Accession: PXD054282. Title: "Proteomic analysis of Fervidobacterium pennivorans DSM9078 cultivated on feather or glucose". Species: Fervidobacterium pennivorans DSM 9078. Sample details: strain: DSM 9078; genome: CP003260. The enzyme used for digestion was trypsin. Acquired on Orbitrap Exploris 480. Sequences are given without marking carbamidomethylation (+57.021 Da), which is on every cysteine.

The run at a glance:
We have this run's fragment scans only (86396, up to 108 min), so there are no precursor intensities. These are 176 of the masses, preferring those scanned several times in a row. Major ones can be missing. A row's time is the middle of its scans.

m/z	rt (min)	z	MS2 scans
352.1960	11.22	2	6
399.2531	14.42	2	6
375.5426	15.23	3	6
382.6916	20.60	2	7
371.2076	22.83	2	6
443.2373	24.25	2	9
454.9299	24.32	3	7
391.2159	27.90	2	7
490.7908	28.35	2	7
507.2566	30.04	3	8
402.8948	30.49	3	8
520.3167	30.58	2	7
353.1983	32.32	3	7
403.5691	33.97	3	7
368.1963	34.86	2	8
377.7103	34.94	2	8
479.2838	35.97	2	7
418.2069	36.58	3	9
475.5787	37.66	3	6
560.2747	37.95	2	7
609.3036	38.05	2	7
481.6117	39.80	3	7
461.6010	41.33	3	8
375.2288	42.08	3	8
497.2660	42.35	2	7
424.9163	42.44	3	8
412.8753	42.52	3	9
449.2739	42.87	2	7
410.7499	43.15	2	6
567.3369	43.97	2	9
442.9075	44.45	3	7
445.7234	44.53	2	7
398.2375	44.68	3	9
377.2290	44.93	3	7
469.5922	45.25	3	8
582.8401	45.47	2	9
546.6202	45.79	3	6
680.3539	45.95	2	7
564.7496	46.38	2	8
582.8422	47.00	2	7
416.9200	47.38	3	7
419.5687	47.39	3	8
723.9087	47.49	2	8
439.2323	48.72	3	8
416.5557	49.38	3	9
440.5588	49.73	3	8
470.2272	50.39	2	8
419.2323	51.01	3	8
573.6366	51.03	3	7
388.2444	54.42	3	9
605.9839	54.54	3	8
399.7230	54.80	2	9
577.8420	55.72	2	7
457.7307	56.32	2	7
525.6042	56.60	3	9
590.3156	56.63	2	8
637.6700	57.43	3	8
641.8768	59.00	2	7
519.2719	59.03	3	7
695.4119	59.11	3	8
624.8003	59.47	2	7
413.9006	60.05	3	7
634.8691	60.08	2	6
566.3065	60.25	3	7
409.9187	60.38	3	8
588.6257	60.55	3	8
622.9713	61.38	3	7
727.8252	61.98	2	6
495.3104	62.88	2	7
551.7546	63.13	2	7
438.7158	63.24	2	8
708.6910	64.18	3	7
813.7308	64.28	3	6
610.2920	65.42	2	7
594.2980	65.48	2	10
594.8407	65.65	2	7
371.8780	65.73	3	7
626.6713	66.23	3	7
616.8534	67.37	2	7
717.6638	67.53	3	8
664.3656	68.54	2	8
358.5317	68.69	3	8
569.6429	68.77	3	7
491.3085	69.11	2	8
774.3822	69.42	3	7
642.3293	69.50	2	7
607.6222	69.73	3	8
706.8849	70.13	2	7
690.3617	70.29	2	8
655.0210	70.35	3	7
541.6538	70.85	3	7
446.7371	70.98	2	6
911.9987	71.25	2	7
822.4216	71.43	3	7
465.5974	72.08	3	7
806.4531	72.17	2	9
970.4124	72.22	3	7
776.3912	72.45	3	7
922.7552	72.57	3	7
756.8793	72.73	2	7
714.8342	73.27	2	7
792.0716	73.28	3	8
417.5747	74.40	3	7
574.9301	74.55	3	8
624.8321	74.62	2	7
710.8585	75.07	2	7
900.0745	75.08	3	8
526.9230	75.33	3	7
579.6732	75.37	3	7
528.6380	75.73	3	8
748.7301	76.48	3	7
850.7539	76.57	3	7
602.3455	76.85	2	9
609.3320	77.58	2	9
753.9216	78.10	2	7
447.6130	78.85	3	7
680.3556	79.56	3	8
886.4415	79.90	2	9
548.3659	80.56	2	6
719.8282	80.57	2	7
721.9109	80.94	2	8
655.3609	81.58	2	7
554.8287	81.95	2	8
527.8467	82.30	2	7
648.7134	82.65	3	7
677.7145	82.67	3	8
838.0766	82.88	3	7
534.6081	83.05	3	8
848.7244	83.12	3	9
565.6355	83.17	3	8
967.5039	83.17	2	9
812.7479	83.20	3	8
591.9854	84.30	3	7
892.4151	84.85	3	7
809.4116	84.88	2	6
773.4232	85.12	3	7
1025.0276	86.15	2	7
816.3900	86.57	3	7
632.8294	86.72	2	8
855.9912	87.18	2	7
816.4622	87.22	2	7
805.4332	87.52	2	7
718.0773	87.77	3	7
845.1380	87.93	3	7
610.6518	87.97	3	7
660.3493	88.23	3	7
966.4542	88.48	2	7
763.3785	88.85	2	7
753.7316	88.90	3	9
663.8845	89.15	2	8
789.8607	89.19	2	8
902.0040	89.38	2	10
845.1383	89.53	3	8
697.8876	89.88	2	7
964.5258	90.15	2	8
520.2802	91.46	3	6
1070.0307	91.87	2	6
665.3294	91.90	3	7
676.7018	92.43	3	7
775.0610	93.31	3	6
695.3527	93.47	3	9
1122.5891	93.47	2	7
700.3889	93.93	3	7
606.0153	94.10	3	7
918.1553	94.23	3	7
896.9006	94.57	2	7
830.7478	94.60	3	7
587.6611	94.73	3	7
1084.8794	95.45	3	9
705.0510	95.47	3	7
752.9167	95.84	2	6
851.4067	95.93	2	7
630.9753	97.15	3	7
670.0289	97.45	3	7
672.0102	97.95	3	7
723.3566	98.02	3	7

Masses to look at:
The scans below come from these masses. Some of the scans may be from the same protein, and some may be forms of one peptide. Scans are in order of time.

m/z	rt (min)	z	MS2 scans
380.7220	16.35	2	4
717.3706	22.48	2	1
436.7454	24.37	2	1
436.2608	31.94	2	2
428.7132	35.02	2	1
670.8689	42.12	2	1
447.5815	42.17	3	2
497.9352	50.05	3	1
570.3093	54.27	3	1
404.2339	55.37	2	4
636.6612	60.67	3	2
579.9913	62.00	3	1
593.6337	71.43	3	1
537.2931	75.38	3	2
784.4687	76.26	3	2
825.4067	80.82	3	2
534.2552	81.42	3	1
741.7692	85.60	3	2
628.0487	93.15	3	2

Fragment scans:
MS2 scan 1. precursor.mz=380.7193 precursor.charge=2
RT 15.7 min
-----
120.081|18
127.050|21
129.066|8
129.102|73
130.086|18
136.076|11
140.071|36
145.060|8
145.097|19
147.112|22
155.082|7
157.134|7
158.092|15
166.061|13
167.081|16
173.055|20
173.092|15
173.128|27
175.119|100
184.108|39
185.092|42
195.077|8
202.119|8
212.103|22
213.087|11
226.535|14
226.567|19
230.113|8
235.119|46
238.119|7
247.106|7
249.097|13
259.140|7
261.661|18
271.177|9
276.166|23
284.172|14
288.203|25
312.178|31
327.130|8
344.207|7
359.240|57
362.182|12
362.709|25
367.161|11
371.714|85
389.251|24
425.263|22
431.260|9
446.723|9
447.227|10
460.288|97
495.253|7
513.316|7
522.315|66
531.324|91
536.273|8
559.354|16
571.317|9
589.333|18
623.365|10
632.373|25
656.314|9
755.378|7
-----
Sequences that fit:
- QTATAIR, 99%
Matched peaks: {"y1-NH3": 158.092, "y1": 175.119, "a2": 202.119, "b2-H2O": 212.103, "b2-NH3": 213.087, "b2": 230.113, "y2-NH3": 271.177, "y2": 288.203, "y3": 359.240, "precursor-H2O 2+": 371.714, "y4": 460.288, "y5-H2O": 513.316, "y5": 531.324, "y6": 632.373}

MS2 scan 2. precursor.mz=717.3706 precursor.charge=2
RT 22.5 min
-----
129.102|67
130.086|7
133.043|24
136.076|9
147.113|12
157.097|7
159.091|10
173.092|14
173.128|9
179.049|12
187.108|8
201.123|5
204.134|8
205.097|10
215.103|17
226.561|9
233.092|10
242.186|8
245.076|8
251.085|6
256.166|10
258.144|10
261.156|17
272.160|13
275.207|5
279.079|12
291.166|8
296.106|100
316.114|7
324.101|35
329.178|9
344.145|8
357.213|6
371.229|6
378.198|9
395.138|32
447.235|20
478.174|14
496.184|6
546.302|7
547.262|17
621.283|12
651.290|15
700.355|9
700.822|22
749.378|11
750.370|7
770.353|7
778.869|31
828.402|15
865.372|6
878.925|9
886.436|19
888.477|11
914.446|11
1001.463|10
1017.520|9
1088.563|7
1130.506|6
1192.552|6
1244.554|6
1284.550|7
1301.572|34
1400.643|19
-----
Sequences that fit:
- LKEVVENEKSVC, 90%
Matched peaks: {"imm C(cam)": 133.043, "y1": 179.049, "b2": 242.186, "b3": 371.229, "y7": 865.372, "y10": 1192.552}
Apparently also in the isolation window: CYATVGVVGNEDHKNESSGK, charge 3, m/z 717.66; its peaks: y1 147.113, y2 204.134, y3 291.166, b2 324.101, y4 378.198, b3 395.138, b4 496.184, y6 621.283, y7 749.378, y8 886.436, y9 1001.463, y10 1130.506, y11 1244.554, y12 1301.572, y13 1400.643

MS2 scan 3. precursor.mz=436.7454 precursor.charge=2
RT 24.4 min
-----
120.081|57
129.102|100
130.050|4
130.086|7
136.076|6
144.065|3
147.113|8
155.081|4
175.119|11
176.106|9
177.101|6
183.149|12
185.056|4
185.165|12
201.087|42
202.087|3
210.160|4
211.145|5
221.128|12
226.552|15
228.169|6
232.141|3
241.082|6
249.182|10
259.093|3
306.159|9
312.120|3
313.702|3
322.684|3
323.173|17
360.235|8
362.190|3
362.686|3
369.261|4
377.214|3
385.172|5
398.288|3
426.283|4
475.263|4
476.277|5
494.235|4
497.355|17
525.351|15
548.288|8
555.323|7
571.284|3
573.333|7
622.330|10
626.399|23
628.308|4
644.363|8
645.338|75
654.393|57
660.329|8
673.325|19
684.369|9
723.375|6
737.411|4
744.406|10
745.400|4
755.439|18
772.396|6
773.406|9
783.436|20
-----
Sequences that fit: no confident match

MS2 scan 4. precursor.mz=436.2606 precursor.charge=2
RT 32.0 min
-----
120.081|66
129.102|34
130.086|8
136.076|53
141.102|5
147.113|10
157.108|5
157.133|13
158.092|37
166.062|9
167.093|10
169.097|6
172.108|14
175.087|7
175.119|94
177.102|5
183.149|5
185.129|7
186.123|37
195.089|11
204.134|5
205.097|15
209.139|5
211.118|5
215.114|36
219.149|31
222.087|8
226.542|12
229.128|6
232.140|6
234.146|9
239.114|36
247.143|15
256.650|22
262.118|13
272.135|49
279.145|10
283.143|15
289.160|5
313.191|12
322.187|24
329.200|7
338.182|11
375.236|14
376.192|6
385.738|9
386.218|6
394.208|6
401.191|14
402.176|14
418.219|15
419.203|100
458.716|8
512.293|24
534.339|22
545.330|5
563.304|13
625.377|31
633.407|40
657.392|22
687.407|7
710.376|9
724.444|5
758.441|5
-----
Sequences that fit:
- FVIHSIR, 75%
- anything else, 25%
Matched peaks: {"imm F": 120.081, "y1-H2O": 157.108, "y1-NH3": 158.092, "y1": 175.119, "a2": 219.149, "b2": 247.143, "y4 2+": 256.650, "y5 2+": 313.191, "IHS internal": 338.182, "y3": 375.236, "y4": 512.293, "y5": 625.377, "y6": 724.444}

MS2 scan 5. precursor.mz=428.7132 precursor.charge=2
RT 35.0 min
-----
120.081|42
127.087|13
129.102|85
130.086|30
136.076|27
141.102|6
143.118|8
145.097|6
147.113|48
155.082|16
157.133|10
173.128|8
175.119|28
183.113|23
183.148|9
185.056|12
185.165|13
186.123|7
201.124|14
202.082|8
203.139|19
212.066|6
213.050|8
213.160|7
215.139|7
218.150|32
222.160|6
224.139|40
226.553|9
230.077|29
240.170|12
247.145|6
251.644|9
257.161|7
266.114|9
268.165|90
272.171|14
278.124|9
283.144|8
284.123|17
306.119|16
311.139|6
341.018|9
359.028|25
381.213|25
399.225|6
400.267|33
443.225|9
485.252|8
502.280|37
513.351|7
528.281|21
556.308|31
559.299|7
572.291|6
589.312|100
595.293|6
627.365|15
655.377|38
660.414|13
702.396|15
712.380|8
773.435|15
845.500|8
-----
Sequences that fit:
- DNVFYAK, 85%
- anything else, 15%
Matched peaks: {"imm F": 120.081, "y1-H2O": 129.102, "y1-NH3": 130.086, "imm Y": 136.076, "y1": 147.113, "y2-NH3": 201.124, "a2": 202.082, "b2-H2O": 212.066, "b2-NH3": 213.050, "y2": 218.150, "b2": 230.077, "y3": 381.213, "y4": 528.281}

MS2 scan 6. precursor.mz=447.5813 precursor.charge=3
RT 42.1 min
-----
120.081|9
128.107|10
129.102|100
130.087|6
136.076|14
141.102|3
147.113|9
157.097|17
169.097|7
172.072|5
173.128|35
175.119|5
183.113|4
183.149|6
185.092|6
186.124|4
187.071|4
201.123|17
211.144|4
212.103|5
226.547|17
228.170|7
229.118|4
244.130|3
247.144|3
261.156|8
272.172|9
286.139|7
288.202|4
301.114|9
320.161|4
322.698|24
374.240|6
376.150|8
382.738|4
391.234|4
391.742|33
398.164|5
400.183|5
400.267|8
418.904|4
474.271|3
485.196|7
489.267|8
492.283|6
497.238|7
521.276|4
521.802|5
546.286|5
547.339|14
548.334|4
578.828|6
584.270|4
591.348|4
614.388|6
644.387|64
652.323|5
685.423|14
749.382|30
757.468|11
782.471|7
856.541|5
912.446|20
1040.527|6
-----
Sequences that fit:
- SPNGEVLPFKPR, 99%
Matched peaks: {"imm F": 120.081, "a2": 157.097, "y1": 175.119, "b2": 185.092, "y2": 272.172, "GEV internal": 286.139, "NGE internal": 301.114, "y5 2+": 322.698, "PNGE internal": 398.164, "NGEV internal": 400.183, "y3": 400.267, "b5": 485.196, "PNGEV internal": 497.238, "y9 2+": 521.802, "y4": 547.339, "y10 2+": 578.828, "b6": 584.270, "y5": 644.387, "y6": 757.468, "y7": 856.541}
Apparently also in the isolation window: VTVKYPYDLNK, charge 3, m/z 447.25; its peaks: y1 147.113, b2 201.123, y2 261.156, y3 374.240, y4 489.267, b5 591.348, y6 749.382, y7 912.446

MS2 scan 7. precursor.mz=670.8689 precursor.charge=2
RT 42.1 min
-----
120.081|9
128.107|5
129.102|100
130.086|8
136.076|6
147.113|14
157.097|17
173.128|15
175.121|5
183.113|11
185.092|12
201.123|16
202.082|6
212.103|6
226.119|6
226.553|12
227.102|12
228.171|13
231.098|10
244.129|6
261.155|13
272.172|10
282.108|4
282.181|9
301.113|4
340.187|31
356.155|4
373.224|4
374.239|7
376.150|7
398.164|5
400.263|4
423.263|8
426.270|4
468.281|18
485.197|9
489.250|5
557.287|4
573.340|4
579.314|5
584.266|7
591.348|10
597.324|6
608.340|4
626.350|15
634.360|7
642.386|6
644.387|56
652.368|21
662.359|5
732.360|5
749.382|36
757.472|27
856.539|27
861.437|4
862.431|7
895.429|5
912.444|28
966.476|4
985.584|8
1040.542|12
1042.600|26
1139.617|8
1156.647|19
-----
Same neutral mass as scan 6, at another charge and at about the same time. Recurring here: scan 6's b5, b6, y1, y2, y3, y5, y6 and y7.
Sequences that fit:
- SPNGEVLPFKPR, 99%
Matched peaks: {"imm F": 120.081, "a2": 157.097, "y1": 175.121, "b2": 185.092, "y2": 272.172, "b3-NH3": 282.108, "NGE internal": 301.113, "b4": 356.155, "PFK internal": 373.224, "PNGE internal": 398.164, "y3": 400.263, "b5": 485.197, "b6": 584.266, "y5": 644.387, "precursor-NH3 2+": 662.359, "y6": 757.472, "y7": 856.539, "y8": 985.584, "y9": 1042.600, "y10-NH3": 1139.617, "y10": 1156.647}

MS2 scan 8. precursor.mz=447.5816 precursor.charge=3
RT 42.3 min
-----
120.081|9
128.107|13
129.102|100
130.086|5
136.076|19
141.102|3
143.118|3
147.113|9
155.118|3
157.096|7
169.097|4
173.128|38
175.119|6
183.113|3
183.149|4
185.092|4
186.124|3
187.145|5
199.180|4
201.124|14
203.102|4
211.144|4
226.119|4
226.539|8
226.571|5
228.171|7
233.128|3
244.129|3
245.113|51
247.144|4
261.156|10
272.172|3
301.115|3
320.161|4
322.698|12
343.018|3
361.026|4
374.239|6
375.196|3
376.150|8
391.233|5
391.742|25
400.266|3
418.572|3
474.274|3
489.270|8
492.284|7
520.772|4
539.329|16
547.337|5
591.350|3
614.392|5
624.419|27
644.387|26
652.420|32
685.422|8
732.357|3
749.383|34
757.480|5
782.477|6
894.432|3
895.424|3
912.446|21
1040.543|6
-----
The same neutral mass as scan 7, in a different charge state and at about the same time. Shared peaks include scan 7's b2, y1, y2, y3 and y5.
Sequences that fit:
- SPNGEVLPFKPR, 90%
Matched peaks: {"imm F": 120.081, "a2": 157.096, "y1": 175.119, "b2": 185.092, "y2": 272.172, "y5 2+": 322.698, "y3": 400.266, "y11 3+": 418.572, "y4": 547.337, "y5": 644.387}
Apparently also in the isolation window: VTVKYPYDLNK, charge 3, m/z 447.25; its peaks: y1 147.113, b2 201.124, y2 261.156, y3 374.239, y4 489.270, b5 591.350, y6 749.383, y7 912.446, y8 1040.543

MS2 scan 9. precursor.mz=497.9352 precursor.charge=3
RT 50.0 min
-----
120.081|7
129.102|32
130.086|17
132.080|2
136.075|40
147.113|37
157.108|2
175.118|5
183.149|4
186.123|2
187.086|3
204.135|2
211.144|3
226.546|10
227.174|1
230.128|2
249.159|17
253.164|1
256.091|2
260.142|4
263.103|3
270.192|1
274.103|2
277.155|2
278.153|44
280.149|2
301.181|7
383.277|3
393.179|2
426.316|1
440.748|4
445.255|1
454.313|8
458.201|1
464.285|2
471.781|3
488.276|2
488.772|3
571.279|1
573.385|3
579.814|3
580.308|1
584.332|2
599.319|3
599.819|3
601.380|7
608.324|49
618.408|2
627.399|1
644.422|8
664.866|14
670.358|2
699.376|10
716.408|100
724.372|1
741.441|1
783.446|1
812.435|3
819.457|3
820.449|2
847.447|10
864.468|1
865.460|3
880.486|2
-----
Sequences that fit:
- YLGSELIDRGNVR, 99%
Matched peaks: {"imm Y": 136.075, "y1-H2O": 157.108, "y1": 175.118, "a2": 249.159, "GSE-H2O internal": 256.091, "GSE internal": 274.103, "b2": 277.155, "y5 2+": 301.181, "y4": 445.255, "y8 2+": 471.781, "y10 2+": 579.814, "y5-NH3": 584.332, "y11-H2O 2+": 599.319, "y11-NH3 2+": 599.819, "y11 2+": 608.324, "y12 2+": 664.866, "y7-NH3": 812.435}
Apparently also in the isolation window: RLLAFDMK, charge 2, m/z 497.28; its peaks: y1 147.113, b2 270.192, y2 278.153, b3 383.277, y3 393.179, b4 454.313, b5 601.380, b6 716.408, y6 724.372, b7 847.447

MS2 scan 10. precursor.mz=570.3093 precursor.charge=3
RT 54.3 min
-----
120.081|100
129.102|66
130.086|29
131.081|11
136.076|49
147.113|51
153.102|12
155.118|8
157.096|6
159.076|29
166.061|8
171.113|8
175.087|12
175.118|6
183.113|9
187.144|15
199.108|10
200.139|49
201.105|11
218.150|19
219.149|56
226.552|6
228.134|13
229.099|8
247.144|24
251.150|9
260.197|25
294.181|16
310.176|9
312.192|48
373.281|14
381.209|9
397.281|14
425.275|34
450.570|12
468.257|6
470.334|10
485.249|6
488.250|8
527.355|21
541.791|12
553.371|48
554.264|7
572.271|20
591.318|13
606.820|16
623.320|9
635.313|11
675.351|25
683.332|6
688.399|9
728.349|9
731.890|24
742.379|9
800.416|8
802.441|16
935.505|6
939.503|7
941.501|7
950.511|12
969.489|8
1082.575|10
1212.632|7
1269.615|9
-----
Relative to scan 5, the neutral mass is about 852.49 Da heavier. The peaks in common include that scan's y1, y2 and y3. Shifted by that mass: that scan's b2 to 1082.575 (b9 here).
Sequences that fit:
- FVIHSIRDNVFYAK, 99%
Matched peaks: {"imm F": 120.081, "y1-H2O": 129.102, "y1-NH3": 130.086, "imm Y": 136.076, "y1": 147.113, "y2-H2O": 200.139, "y2": 218.150, "a2": 219.149, "b2": 247.144, "y3": 381.209, "y11 3+": 450.570, "RDNV internal": 485.249, "b9 2+": 541.791, "b10 2+": 591.318, "y10 2+": 606.820, "y11 2+": 675.351, "y12 2+": 731.890, "b8-H2O": 950.511, "b9": 1082.575, "y10": 1212.632}

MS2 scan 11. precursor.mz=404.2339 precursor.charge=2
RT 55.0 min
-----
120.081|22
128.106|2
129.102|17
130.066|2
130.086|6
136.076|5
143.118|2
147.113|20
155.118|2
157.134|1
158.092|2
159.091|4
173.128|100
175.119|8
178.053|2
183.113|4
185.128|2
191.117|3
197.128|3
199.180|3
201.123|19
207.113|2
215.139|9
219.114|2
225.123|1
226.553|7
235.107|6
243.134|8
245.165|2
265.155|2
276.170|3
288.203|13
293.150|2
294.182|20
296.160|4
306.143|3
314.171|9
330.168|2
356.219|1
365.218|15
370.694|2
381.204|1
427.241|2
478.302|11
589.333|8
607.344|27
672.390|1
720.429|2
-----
Sequences that fit:
- SLEIAFK, 99%
Matched peaks: {"imm F": 120.081, "y1-H2O": 129.102, "y1-NH3": 130.086, "y1": 147.113, "IA-CO internal": 157.134, "a2": 173.128, "b2-H2O": 183.113, "IA internal": 185.128, "AF-CO internal": 191.117, "b2": 201.123, "LE-CO internal": 215.139, "AF internal": 219.114, "LE-H2O internal": 225.123, "LE internal": 243.134, "y2-H2O": 276.170, "y2": 294.182, "EIA-H2O internal": 296.160, "EIA internal": 314.171, "b3": 330.168, "LEI internal": 356.219, "y3": 365.218, "y4": 478.302, "y5-H2O": 589.333, "y5": 607.344, "y6": 720.429}

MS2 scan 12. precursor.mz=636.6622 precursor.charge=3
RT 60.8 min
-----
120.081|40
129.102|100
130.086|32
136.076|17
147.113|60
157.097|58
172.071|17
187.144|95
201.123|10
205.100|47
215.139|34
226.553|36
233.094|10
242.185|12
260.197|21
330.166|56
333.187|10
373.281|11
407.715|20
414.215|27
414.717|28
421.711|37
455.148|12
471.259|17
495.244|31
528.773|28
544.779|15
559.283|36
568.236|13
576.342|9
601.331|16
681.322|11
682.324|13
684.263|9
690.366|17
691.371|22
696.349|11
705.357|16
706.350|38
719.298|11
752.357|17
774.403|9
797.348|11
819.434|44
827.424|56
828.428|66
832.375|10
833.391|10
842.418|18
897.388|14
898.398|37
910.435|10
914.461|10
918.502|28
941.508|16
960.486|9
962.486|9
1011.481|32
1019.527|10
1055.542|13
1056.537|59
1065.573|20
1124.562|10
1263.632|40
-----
Sequences that fit:
- KLNEGYHFVIFPEGTR picked at isotope +1, 45%
- KLNEGYHFVLFPEGTR picked at isotope +1, 45%
Matched peaks, taking the likeliest candidate: {"imm F": 120.081, "imm Y": 136.076, "b2": 242.185, "y3": 333.187, "b7 2+": 421.711, "b8 2+": 495.244, "b9 2+": 544.779, "y5": 559.283, "b6": 705.357, "y6": 706.350, "y7": 819.434, "b7": 842.418, "y8": 918.502, "y9": 1065.573}

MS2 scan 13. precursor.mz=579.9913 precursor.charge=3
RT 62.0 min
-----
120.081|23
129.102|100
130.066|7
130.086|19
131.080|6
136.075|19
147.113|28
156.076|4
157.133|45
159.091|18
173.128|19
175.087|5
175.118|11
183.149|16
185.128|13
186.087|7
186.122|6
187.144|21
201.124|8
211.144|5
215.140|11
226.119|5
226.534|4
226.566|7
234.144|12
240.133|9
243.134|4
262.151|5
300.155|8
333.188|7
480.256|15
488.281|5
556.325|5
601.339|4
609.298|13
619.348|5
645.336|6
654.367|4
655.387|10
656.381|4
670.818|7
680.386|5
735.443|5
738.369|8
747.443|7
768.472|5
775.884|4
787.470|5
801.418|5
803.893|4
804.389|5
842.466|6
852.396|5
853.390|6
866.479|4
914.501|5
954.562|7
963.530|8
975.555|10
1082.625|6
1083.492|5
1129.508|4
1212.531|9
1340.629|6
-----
Sequences that fit:
- KELEKFPMVNVYLK, 90%
Matched peaks: {"imm F": 120.081, "y1-H2O": 129.102, "y1-NH3": 130.086, "imm Y": 136.075, "y1": 147.113, "b2-H2O": 240.133, "y5-NH3": 619.348, "y6": 735.443, "y7": 866.479, "y8": 963.530}

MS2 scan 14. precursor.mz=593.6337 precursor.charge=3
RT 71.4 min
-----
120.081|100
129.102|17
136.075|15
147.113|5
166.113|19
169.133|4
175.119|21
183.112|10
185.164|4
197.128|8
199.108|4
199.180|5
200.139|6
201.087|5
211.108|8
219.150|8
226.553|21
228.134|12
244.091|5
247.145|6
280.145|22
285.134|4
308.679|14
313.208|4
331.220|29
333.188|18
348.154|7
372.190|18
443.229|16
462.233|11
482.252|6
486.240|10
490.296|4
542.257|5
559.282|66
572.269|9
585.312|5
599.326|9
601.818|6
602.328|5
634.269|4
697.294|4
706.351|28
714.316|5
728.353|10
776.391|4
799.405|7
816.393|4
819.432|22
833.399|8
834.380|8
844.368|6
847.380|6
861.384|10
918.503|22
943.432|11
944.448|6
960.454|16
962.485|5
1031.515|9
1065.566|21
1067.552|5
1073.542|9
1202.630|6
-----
Sequences that fit:
- LNEGYHFVIFPEGTR, 50%
- LNEGYHFVLFPEGTR, 50%
Matched peaks, taking the likeliest candidate: {"imm F": 120.081, "imm Y": 136.075, "y1": 175.119, "a2": 200.139, "b2-NH3": 211.108, "FV-CO internal": 219.150, "b2": 228.134, "NE internal": 244.091, "FV internal": 247.145, "y5 2+": 280.145, "HF internal": 285.134, "y3": 333.188, "y4": 462.233, "y5-NH3": 542.257, "y5": 559.282, "y10 2+": 601.818, "b6-NH3": 697.294, "y6": 706.351, "b6": 714.316, "y13 2+": 776.391, "y7": 819.432, "y14 2+": 833.399, "b7-NH3": 844.368, "b7": 861.384, "y8": 918.503, "b8-NH3": 943.432, "b8": 960.454, "y9": 1065.566, "b9": 1073.542, "y10": 1202.630}

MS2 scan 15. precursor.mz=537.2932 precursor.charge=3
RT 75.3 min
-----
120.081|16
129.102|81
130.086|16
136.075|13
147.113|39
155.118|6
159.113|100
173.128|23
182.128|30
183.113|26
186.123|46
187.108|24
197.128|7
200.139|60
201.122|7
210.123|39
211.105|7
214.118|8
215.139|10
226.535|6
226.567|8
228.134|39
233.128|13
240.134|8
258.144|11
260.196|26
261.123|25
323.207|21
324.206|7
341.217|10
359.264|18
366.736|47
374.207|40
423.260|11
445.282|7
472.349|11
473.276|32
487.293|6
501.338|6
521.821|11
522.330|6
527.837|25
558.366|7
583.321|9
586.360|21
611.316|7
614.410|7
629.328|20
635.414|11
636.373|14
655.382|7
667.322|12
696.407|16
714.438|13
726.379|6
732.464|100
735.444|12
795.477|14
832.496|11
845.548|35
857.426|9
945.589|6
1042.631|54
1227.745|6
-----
Sequences that fit:
- ELEKFPMVNVYLK, 99%
Matched peaks: {"imm F": 120.081, "y1-H2O": 129.102, "y1-NH3": 130.086, "imm Y": 136.075, "y1": 147.113, "a2": 215.139, "y2": 260.196, "y3": 423.260, "y4": 522.330, "b5-H2O": 629.328, "y5": 636.373, "b11-NH3 2+": 667.322, "b6-H2O": 726.379, "y6": 735.444, "b7-H2O": 857.426}
Apparently also in the isolation window: QVIPYIVLK, charge 2, m/z 536.84; its peaks: b2 228.134, b3 341.217, y3 359.264, y4 472.349, y5 635.414, y6 732.464, y7 845.548

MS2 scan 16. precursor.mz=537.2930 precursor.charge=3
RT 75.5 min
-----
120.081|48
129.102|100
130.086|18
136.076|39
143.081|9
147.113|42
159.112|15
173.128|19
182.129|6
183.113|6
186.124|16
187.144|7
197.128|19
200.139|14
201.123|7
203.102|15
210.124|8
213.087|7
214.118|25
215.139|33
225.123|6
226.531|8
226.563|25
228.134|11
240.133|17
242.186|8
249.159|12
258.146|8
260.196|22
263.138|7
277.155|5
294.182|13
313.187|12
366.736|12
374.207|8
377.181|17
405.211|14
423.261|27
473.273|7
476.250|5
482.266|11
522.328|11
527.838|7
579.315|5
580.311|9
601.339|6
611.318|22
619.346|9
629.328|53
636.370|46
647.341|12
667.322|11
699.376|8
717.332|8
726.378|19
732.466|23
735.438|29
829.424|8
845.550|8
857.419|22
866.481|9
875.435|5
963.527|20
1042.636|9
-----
The same precursor as scan 15 and at about the same time. The peaks in common include scan 15's y1, y2, y3, y4, y5 and y6.
Sequences that fit:
- ELEKFPMVNVYLK, 99%
Matched peaks: {"imm F": 120.081, "y1-H2O": 129.102, "y1-NH3": 130.086, "imm Y": 136.076, "y1": 147.113, "VN-CO internal": 186.124, "VN internal": 214.118, "a2": 215.139, "b2-H2O": 225.123, "EK-H2O internal": 240.133, "y2-H2O": 242.186, "YL-CO internal": 249.159, "EK internal": 258.146, "y2": 260.196, "VY internal": 263.138, "YL internal": 277.155, "VNV internal": 313.187, "NVY internal": 377.181, "EKF internal": 405.211, "y3": 423.261, "VNVY internal": 476.250, "y8 2+": 482.266, "y4": 522.328, "y5-NH3": 619.346, "b5-H2O": 629.328, "y5": 636.370, "b5": 647.341, "b11-NH3 2+": 667.322, "b6-H2O": 726.378, "y6": 735.438, "b7-H2O": 857.419, "y7": 866.481, "b7": 875.435, "y8": 963.527}

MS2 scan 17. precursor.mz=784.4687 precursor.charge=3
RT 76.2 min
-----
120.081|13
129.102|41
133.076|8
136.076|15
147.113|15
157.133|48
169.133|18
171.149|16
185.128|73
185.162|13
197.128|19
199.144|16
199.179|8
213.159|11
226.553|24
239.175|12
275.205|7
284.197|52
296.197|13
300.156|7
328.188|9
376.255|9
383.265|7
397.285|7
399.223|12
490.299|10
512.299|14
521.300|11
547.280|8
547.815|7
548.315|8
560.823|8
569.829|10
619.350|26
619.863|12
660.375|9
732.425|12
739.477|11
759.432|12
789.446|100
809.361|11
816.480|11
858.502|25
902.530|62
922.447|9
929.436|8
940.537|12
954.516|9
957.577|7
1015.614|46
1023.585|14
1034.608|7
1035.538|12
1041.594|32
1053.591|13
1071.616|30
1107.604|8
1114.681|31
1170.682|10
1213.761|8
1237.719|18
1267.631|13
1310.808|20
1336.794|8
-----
Sequences that fit:
- ALVLDKVSNTPVVLLGIENTKK, 99%
Matched peaks: {"y1-H2O": 129.102, "y1": 147.113, "a2": 157.133, "PV-CO internal": 169.133, "b2": 185.128, "PV internal": 197.128, "LV internal": 213.159, "y2": 275.205, "b3": 284.197, "PVV internal": 296.197, "GIE internal": 300.156, "y3": 376.255, "VLLG internal": 383.265, "b4": 397.285, "y4": 490.299, "b10 2+": 521.300, "b11-H2O 2+": 560.823, "b11 2+": 569.829, "y5": 619.350, "b13-NH3 2+": 660.375, "y6": 732.425, "b7": 739.477, "y7": 789.446, "y8": 902.530, "b9": 940.537, "y9": 1015.614, "b10-H2O": 1023.585, "y19 2+": 1034.608, "b10": 1041.594, "y10": 1114.681, "y11": 1213.761, "b12": 1237.719, "y12": 1310.808, "b13": 1336.794}
Apparently also in the isolation window: VVEAVNVVVIGVSER, charge 2, m/z 784.95; its peaks: b2 199.144, b3 328.188, b4 399.223, y5 547.280, y7 759.432, y8 858.502, y9 957.577, y10 1071.616, y11 1170.682

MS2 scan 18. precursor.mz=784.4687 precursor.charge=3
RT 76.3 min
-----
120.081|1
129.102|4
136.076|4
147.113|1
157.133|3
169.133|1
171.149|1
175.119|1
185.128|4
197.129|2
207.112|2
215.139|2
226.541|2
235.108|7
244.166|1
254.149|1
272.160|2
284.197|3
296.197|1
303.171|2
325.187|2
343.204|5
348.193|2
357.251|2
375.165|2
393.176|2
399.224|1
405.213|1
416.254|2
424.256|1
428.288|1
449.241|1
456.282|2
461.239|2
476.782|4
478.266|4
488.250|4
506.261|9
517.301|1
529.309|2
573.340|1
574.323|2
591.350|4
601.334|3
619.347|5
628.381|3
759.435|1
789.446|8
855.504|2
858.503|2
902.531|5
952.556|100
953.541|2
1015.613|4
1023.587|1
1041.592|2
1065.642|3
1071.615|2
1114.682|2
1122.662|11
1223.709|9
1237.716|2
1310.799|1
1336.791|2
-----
The same precursor as scan 17 and at about the same time. Recurring here: scan 17's b13, y1, y5, y7, y8, y9, y10 and y12.
Sequences that fit:
- ALVLDKVSNTPVVLLGIENTKK, 90%
Matched peaks: {"y1-H2O": 129.102, "y1": 147.113, "a2": 157.133, "b2": 185.128, "b3": 284.197, "y5-H2O": 601.334, "y5": 619.347, "y7": 789.446, "y8": 902.531, "y9": 1015.613, "b10-H2O": 1023.587, "b10": 1041.592, "y10": 1114.682, "b12": 1237.716, "y12": 1310.799, "b13": 1336.791}
Apparently also in the isolation window: VVEAVNVVVIGVSER, charge 2, m/z 784.95; its peaks: y1 175.119, b4 399.224, y7 759.435, y8 858.503, y10 1071.615

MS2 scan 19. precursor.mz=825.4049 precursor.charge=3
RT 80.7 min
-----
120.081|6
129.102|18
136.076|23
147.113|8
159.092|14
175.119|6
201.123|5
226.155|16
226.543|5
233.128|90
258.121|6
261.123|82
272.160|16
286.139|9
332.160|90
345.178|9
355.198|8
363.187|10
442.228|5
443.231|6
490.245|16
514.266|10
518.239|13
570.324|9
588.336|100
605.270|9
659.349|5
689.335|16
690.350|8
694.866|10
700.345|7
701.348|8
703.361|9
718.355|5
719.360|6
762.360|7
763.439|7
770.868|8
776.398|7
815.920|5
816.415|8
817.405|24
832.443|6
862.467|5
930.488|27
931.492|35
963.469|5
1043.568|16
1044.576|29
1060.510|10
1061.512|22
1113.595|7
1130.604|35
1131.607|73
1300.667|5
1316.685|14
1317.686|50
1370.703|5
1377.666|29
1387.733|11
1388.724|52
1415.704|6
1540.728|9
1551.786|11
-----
Sequences that fit:
- TGIMFGEVVYPENFKSEEELR, 90%
Matched peaks: {"imm F": 120.081, "imm Y": 136.076, "y1": 175.119, "b3": 272.160, "y11 2+": 689.335, "y6": 762.360, "y12 2+": 770.868, "y11": 1377.666, "y12": 1540.728}

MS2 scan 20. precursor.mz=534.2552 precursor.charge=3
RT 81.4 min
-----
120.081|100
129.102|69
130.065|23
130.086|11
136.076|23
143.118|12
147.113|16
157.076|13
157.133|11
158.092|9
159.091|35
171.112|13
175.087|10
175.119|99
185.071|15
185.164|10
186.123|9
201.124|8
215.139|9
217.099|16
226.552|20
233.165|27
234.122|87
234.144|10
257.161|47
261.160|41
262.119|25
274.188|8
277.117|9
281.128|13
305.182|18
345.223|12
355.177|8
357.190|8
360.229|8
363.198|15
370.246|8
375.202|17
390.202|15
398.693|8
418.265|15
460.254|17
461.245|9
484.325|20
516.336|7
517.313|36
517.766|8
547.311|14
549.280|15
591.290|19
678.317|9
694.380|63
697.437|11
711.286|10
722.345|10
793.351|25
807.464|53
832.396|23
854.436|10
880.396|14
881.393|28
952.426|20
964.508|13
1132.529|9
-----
Sequences that fit: no reliable match
A peptide near this m/z would explain some peaks: NFLFELASK, charge 2, m/z 534.79; its peaks: y1 147.113, y2 234.144, b2 262.119, y3 305.182, b3 375.202, y4 418.265, y5 547.311, y6 694.380, y7 807.464

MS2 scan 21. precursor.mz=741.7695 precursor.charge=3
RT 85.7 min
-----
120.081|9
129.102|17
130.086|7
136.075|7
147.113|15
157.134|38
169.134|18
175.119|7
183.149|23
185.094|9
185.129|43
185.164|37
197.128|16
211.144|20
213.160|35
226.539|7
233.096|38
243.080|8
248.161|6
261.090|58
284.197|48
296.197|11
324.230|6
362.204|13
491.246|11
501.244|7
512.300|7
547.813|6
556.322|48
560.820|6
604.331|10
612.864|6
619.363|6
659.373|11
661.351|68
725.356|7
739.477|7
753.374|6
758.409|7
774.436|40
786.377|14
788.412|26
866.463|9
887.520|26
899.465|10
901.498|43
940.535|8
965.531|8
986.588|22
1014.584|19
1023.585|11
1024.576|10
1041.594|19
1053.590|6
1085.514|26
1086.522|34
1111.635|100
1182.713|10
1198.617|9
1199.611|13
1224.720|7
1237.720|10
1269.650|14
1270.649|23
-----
Relative to scan 17, this peptide measures about 128.10 Da lighter. Shared peaks include scan 17's b2, b3, b7, b10, b12 and y1. Moved by the same mass: that scan's y3 to 248.161 (y2 here), y4 to 362.204 (y3 here), y5 to 491.246 (y4 here), y6 to 604.331 (y5 here), y7 to 661.351 (y6 here).
Sequences that fit:
- ALVLDKVSNTPVVLLGIENTK, 99%
Matched peaks: {"y1-H2O": 129.102, "y1-NH3": 130.086, "y1": 147.113, "a2": 157.134, "b2": 185.129, "y2": 248.161, "b3": 284.197, "PVV internal": 296.197, "y3": 362.204, "y4": 491.246, "b11-H2O 2+": 560.820, "y5": 604.331, "b12 2+": 619.363, "y6": 661.351, "b7": 739.477, "y7": 774.436, "y8": 887.520, "y9": 986.588, "b10-H2O": 1023.585, "b10-NH3": 1024.576, "b10": 1041.594, "y11": 1182.713, "b12": 1237.720}

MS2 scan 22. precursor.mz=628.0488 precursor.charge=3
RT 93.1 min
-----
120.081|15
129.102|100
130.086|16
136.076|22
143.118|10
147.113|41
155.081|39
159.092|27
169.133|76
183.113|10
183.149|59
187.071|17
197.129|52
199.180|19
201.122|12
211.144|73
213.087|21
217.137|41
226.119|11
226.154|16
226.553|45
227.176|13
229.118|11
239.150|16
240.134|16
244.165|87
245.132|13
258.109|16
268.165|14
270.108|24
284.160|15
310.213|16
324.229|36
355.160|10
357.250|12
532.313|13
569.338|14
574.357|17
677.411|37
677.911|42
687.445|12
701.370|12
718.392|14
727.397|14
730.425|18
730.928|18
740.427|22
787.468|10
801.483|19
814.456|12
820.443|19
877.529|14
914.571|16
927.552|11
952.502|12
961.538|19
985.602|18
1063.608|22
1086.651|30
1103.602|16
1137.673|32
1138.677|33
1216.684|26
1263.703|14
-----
Sequences that fit:
- VPILPVSIWGNHLVIPK, 99%
Matched peaks: {"y1-H2O": 129.102, "y1-NH3": 130.086, "y1": 147.113, "imm W": 159.092, "a2": 169.133, "b2": 197.129, "y2-H2O": 226.154, "y2": 244.165, "PVS internal": 284.160, "b3": 310.213, "PIL internal": 324.229, "y3": 357.250, "y9 2+": 532.313, "y13 2+": 730.425, "y13 2+ isotope": 730.928, "y8": 877.529, "y9": 1063.608}

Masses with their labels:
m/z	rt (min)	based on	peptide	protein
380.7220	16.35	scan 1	QTATAIR	1-acyl-sn-glycerol-3-phosphate acyltransferase (H9UCZ9)
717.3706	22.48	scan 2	LKEVVENEKSVC	1-acyl-sn-glycerol-3-phosphate acyltransferase (H9UCZ9)
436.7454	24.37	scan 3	no label	-
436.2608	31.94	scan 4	FVIHSIR (uncertain)	BFN domain-containing protein (H9UCZ8), if the peptide is right
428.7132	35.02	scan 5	DNVFYAK	BFN domain-containing protein (H9UCZ8)
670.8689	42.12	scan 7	SPNGEVLPFKPR	1-acyl-sn-glycerol-3-phosphate acyltransferase (H9UCZ9)
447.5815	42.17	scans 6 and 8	SPNGEVLPFKPR	1-acyl-sn-glycerol-3-phosphate acyltransferase (H9UCZ9)
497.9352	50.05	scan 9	YLGSELIDRGNVR	1-acyl-sn-glycerol-3-phosphate acyltransferase (H9UCZ9)
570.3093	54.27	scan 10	FVIHSIRDNVFYAK	BFN domain-containing protein (H9UCZ8)
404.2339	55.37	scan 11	SLEIAFK	1-acyl-sn-glycerol-3-phosphate acyltransferase (H9UCZ9)
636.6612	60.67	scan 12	KLNEGYHFVIFPEGTR picked at isotope +1 (I or L uncertain)	1-acyl-sn-glycerol-3-phosphate acyltransferase (H9UCZ9)
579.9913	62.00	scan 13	KELEKFPMVNVYLK	1-acyl-sn-glycerol-3-phosphate acyltransferase (H9UCZ9)
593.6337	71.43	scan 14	LNEGYHFVIFPEGTR (I or L uncertain)	1-acyl-sn-glycerol-3-phosphate acyltransferase (H9UCZ9)
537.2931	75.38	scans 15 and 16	ELEKFPMVNVYLK	1-acyl-sn-glycerol-3-phosphate acyltransferase (H9UCZ9)
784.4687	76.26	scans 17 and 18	ALVLDKVSNTPVVLLGIENTKK	BFN domain-containing protein (H9UCZ8)
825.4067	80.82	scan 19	TGIMFGEVVYPENFKSEEELR	1-acyl-sn-glycerol-3-phosphate acyltransferase (H9UCZ9)
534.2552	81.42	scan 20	no label	-
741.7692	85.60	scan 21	ALVLDKVSNTPVVLLGIENTK	BFN domain-containing protein (H9UCZ8)
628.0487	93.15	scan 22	VPILPVSIWGNHLVIPK	1-acyl-sn-glycerol-3-phosphate acyltransferase (H9UCZ9)

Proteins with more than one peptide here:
- Scans 1, 2, 6, 7, 8, 9, 11, 12, 13, 14, 15, 16, 19 and 22: 11 peptides of 1-acyl-sn-glycerol-3-phosphate acyltransferase (Ferpe_1315, H9UCZ9). These scans cover residues 118-151, 156-190, 193-209, 219-239 and 253-264 of its 264 residues.
- Scans 5, 10, 17, 18 and 21: 4 peptides of BFN domain-containing protein (Ferpe_1314, H9UCZ8). These scans cover residues 8-29 and 75-88 of its 203 residues. Scan 4 may belong here too.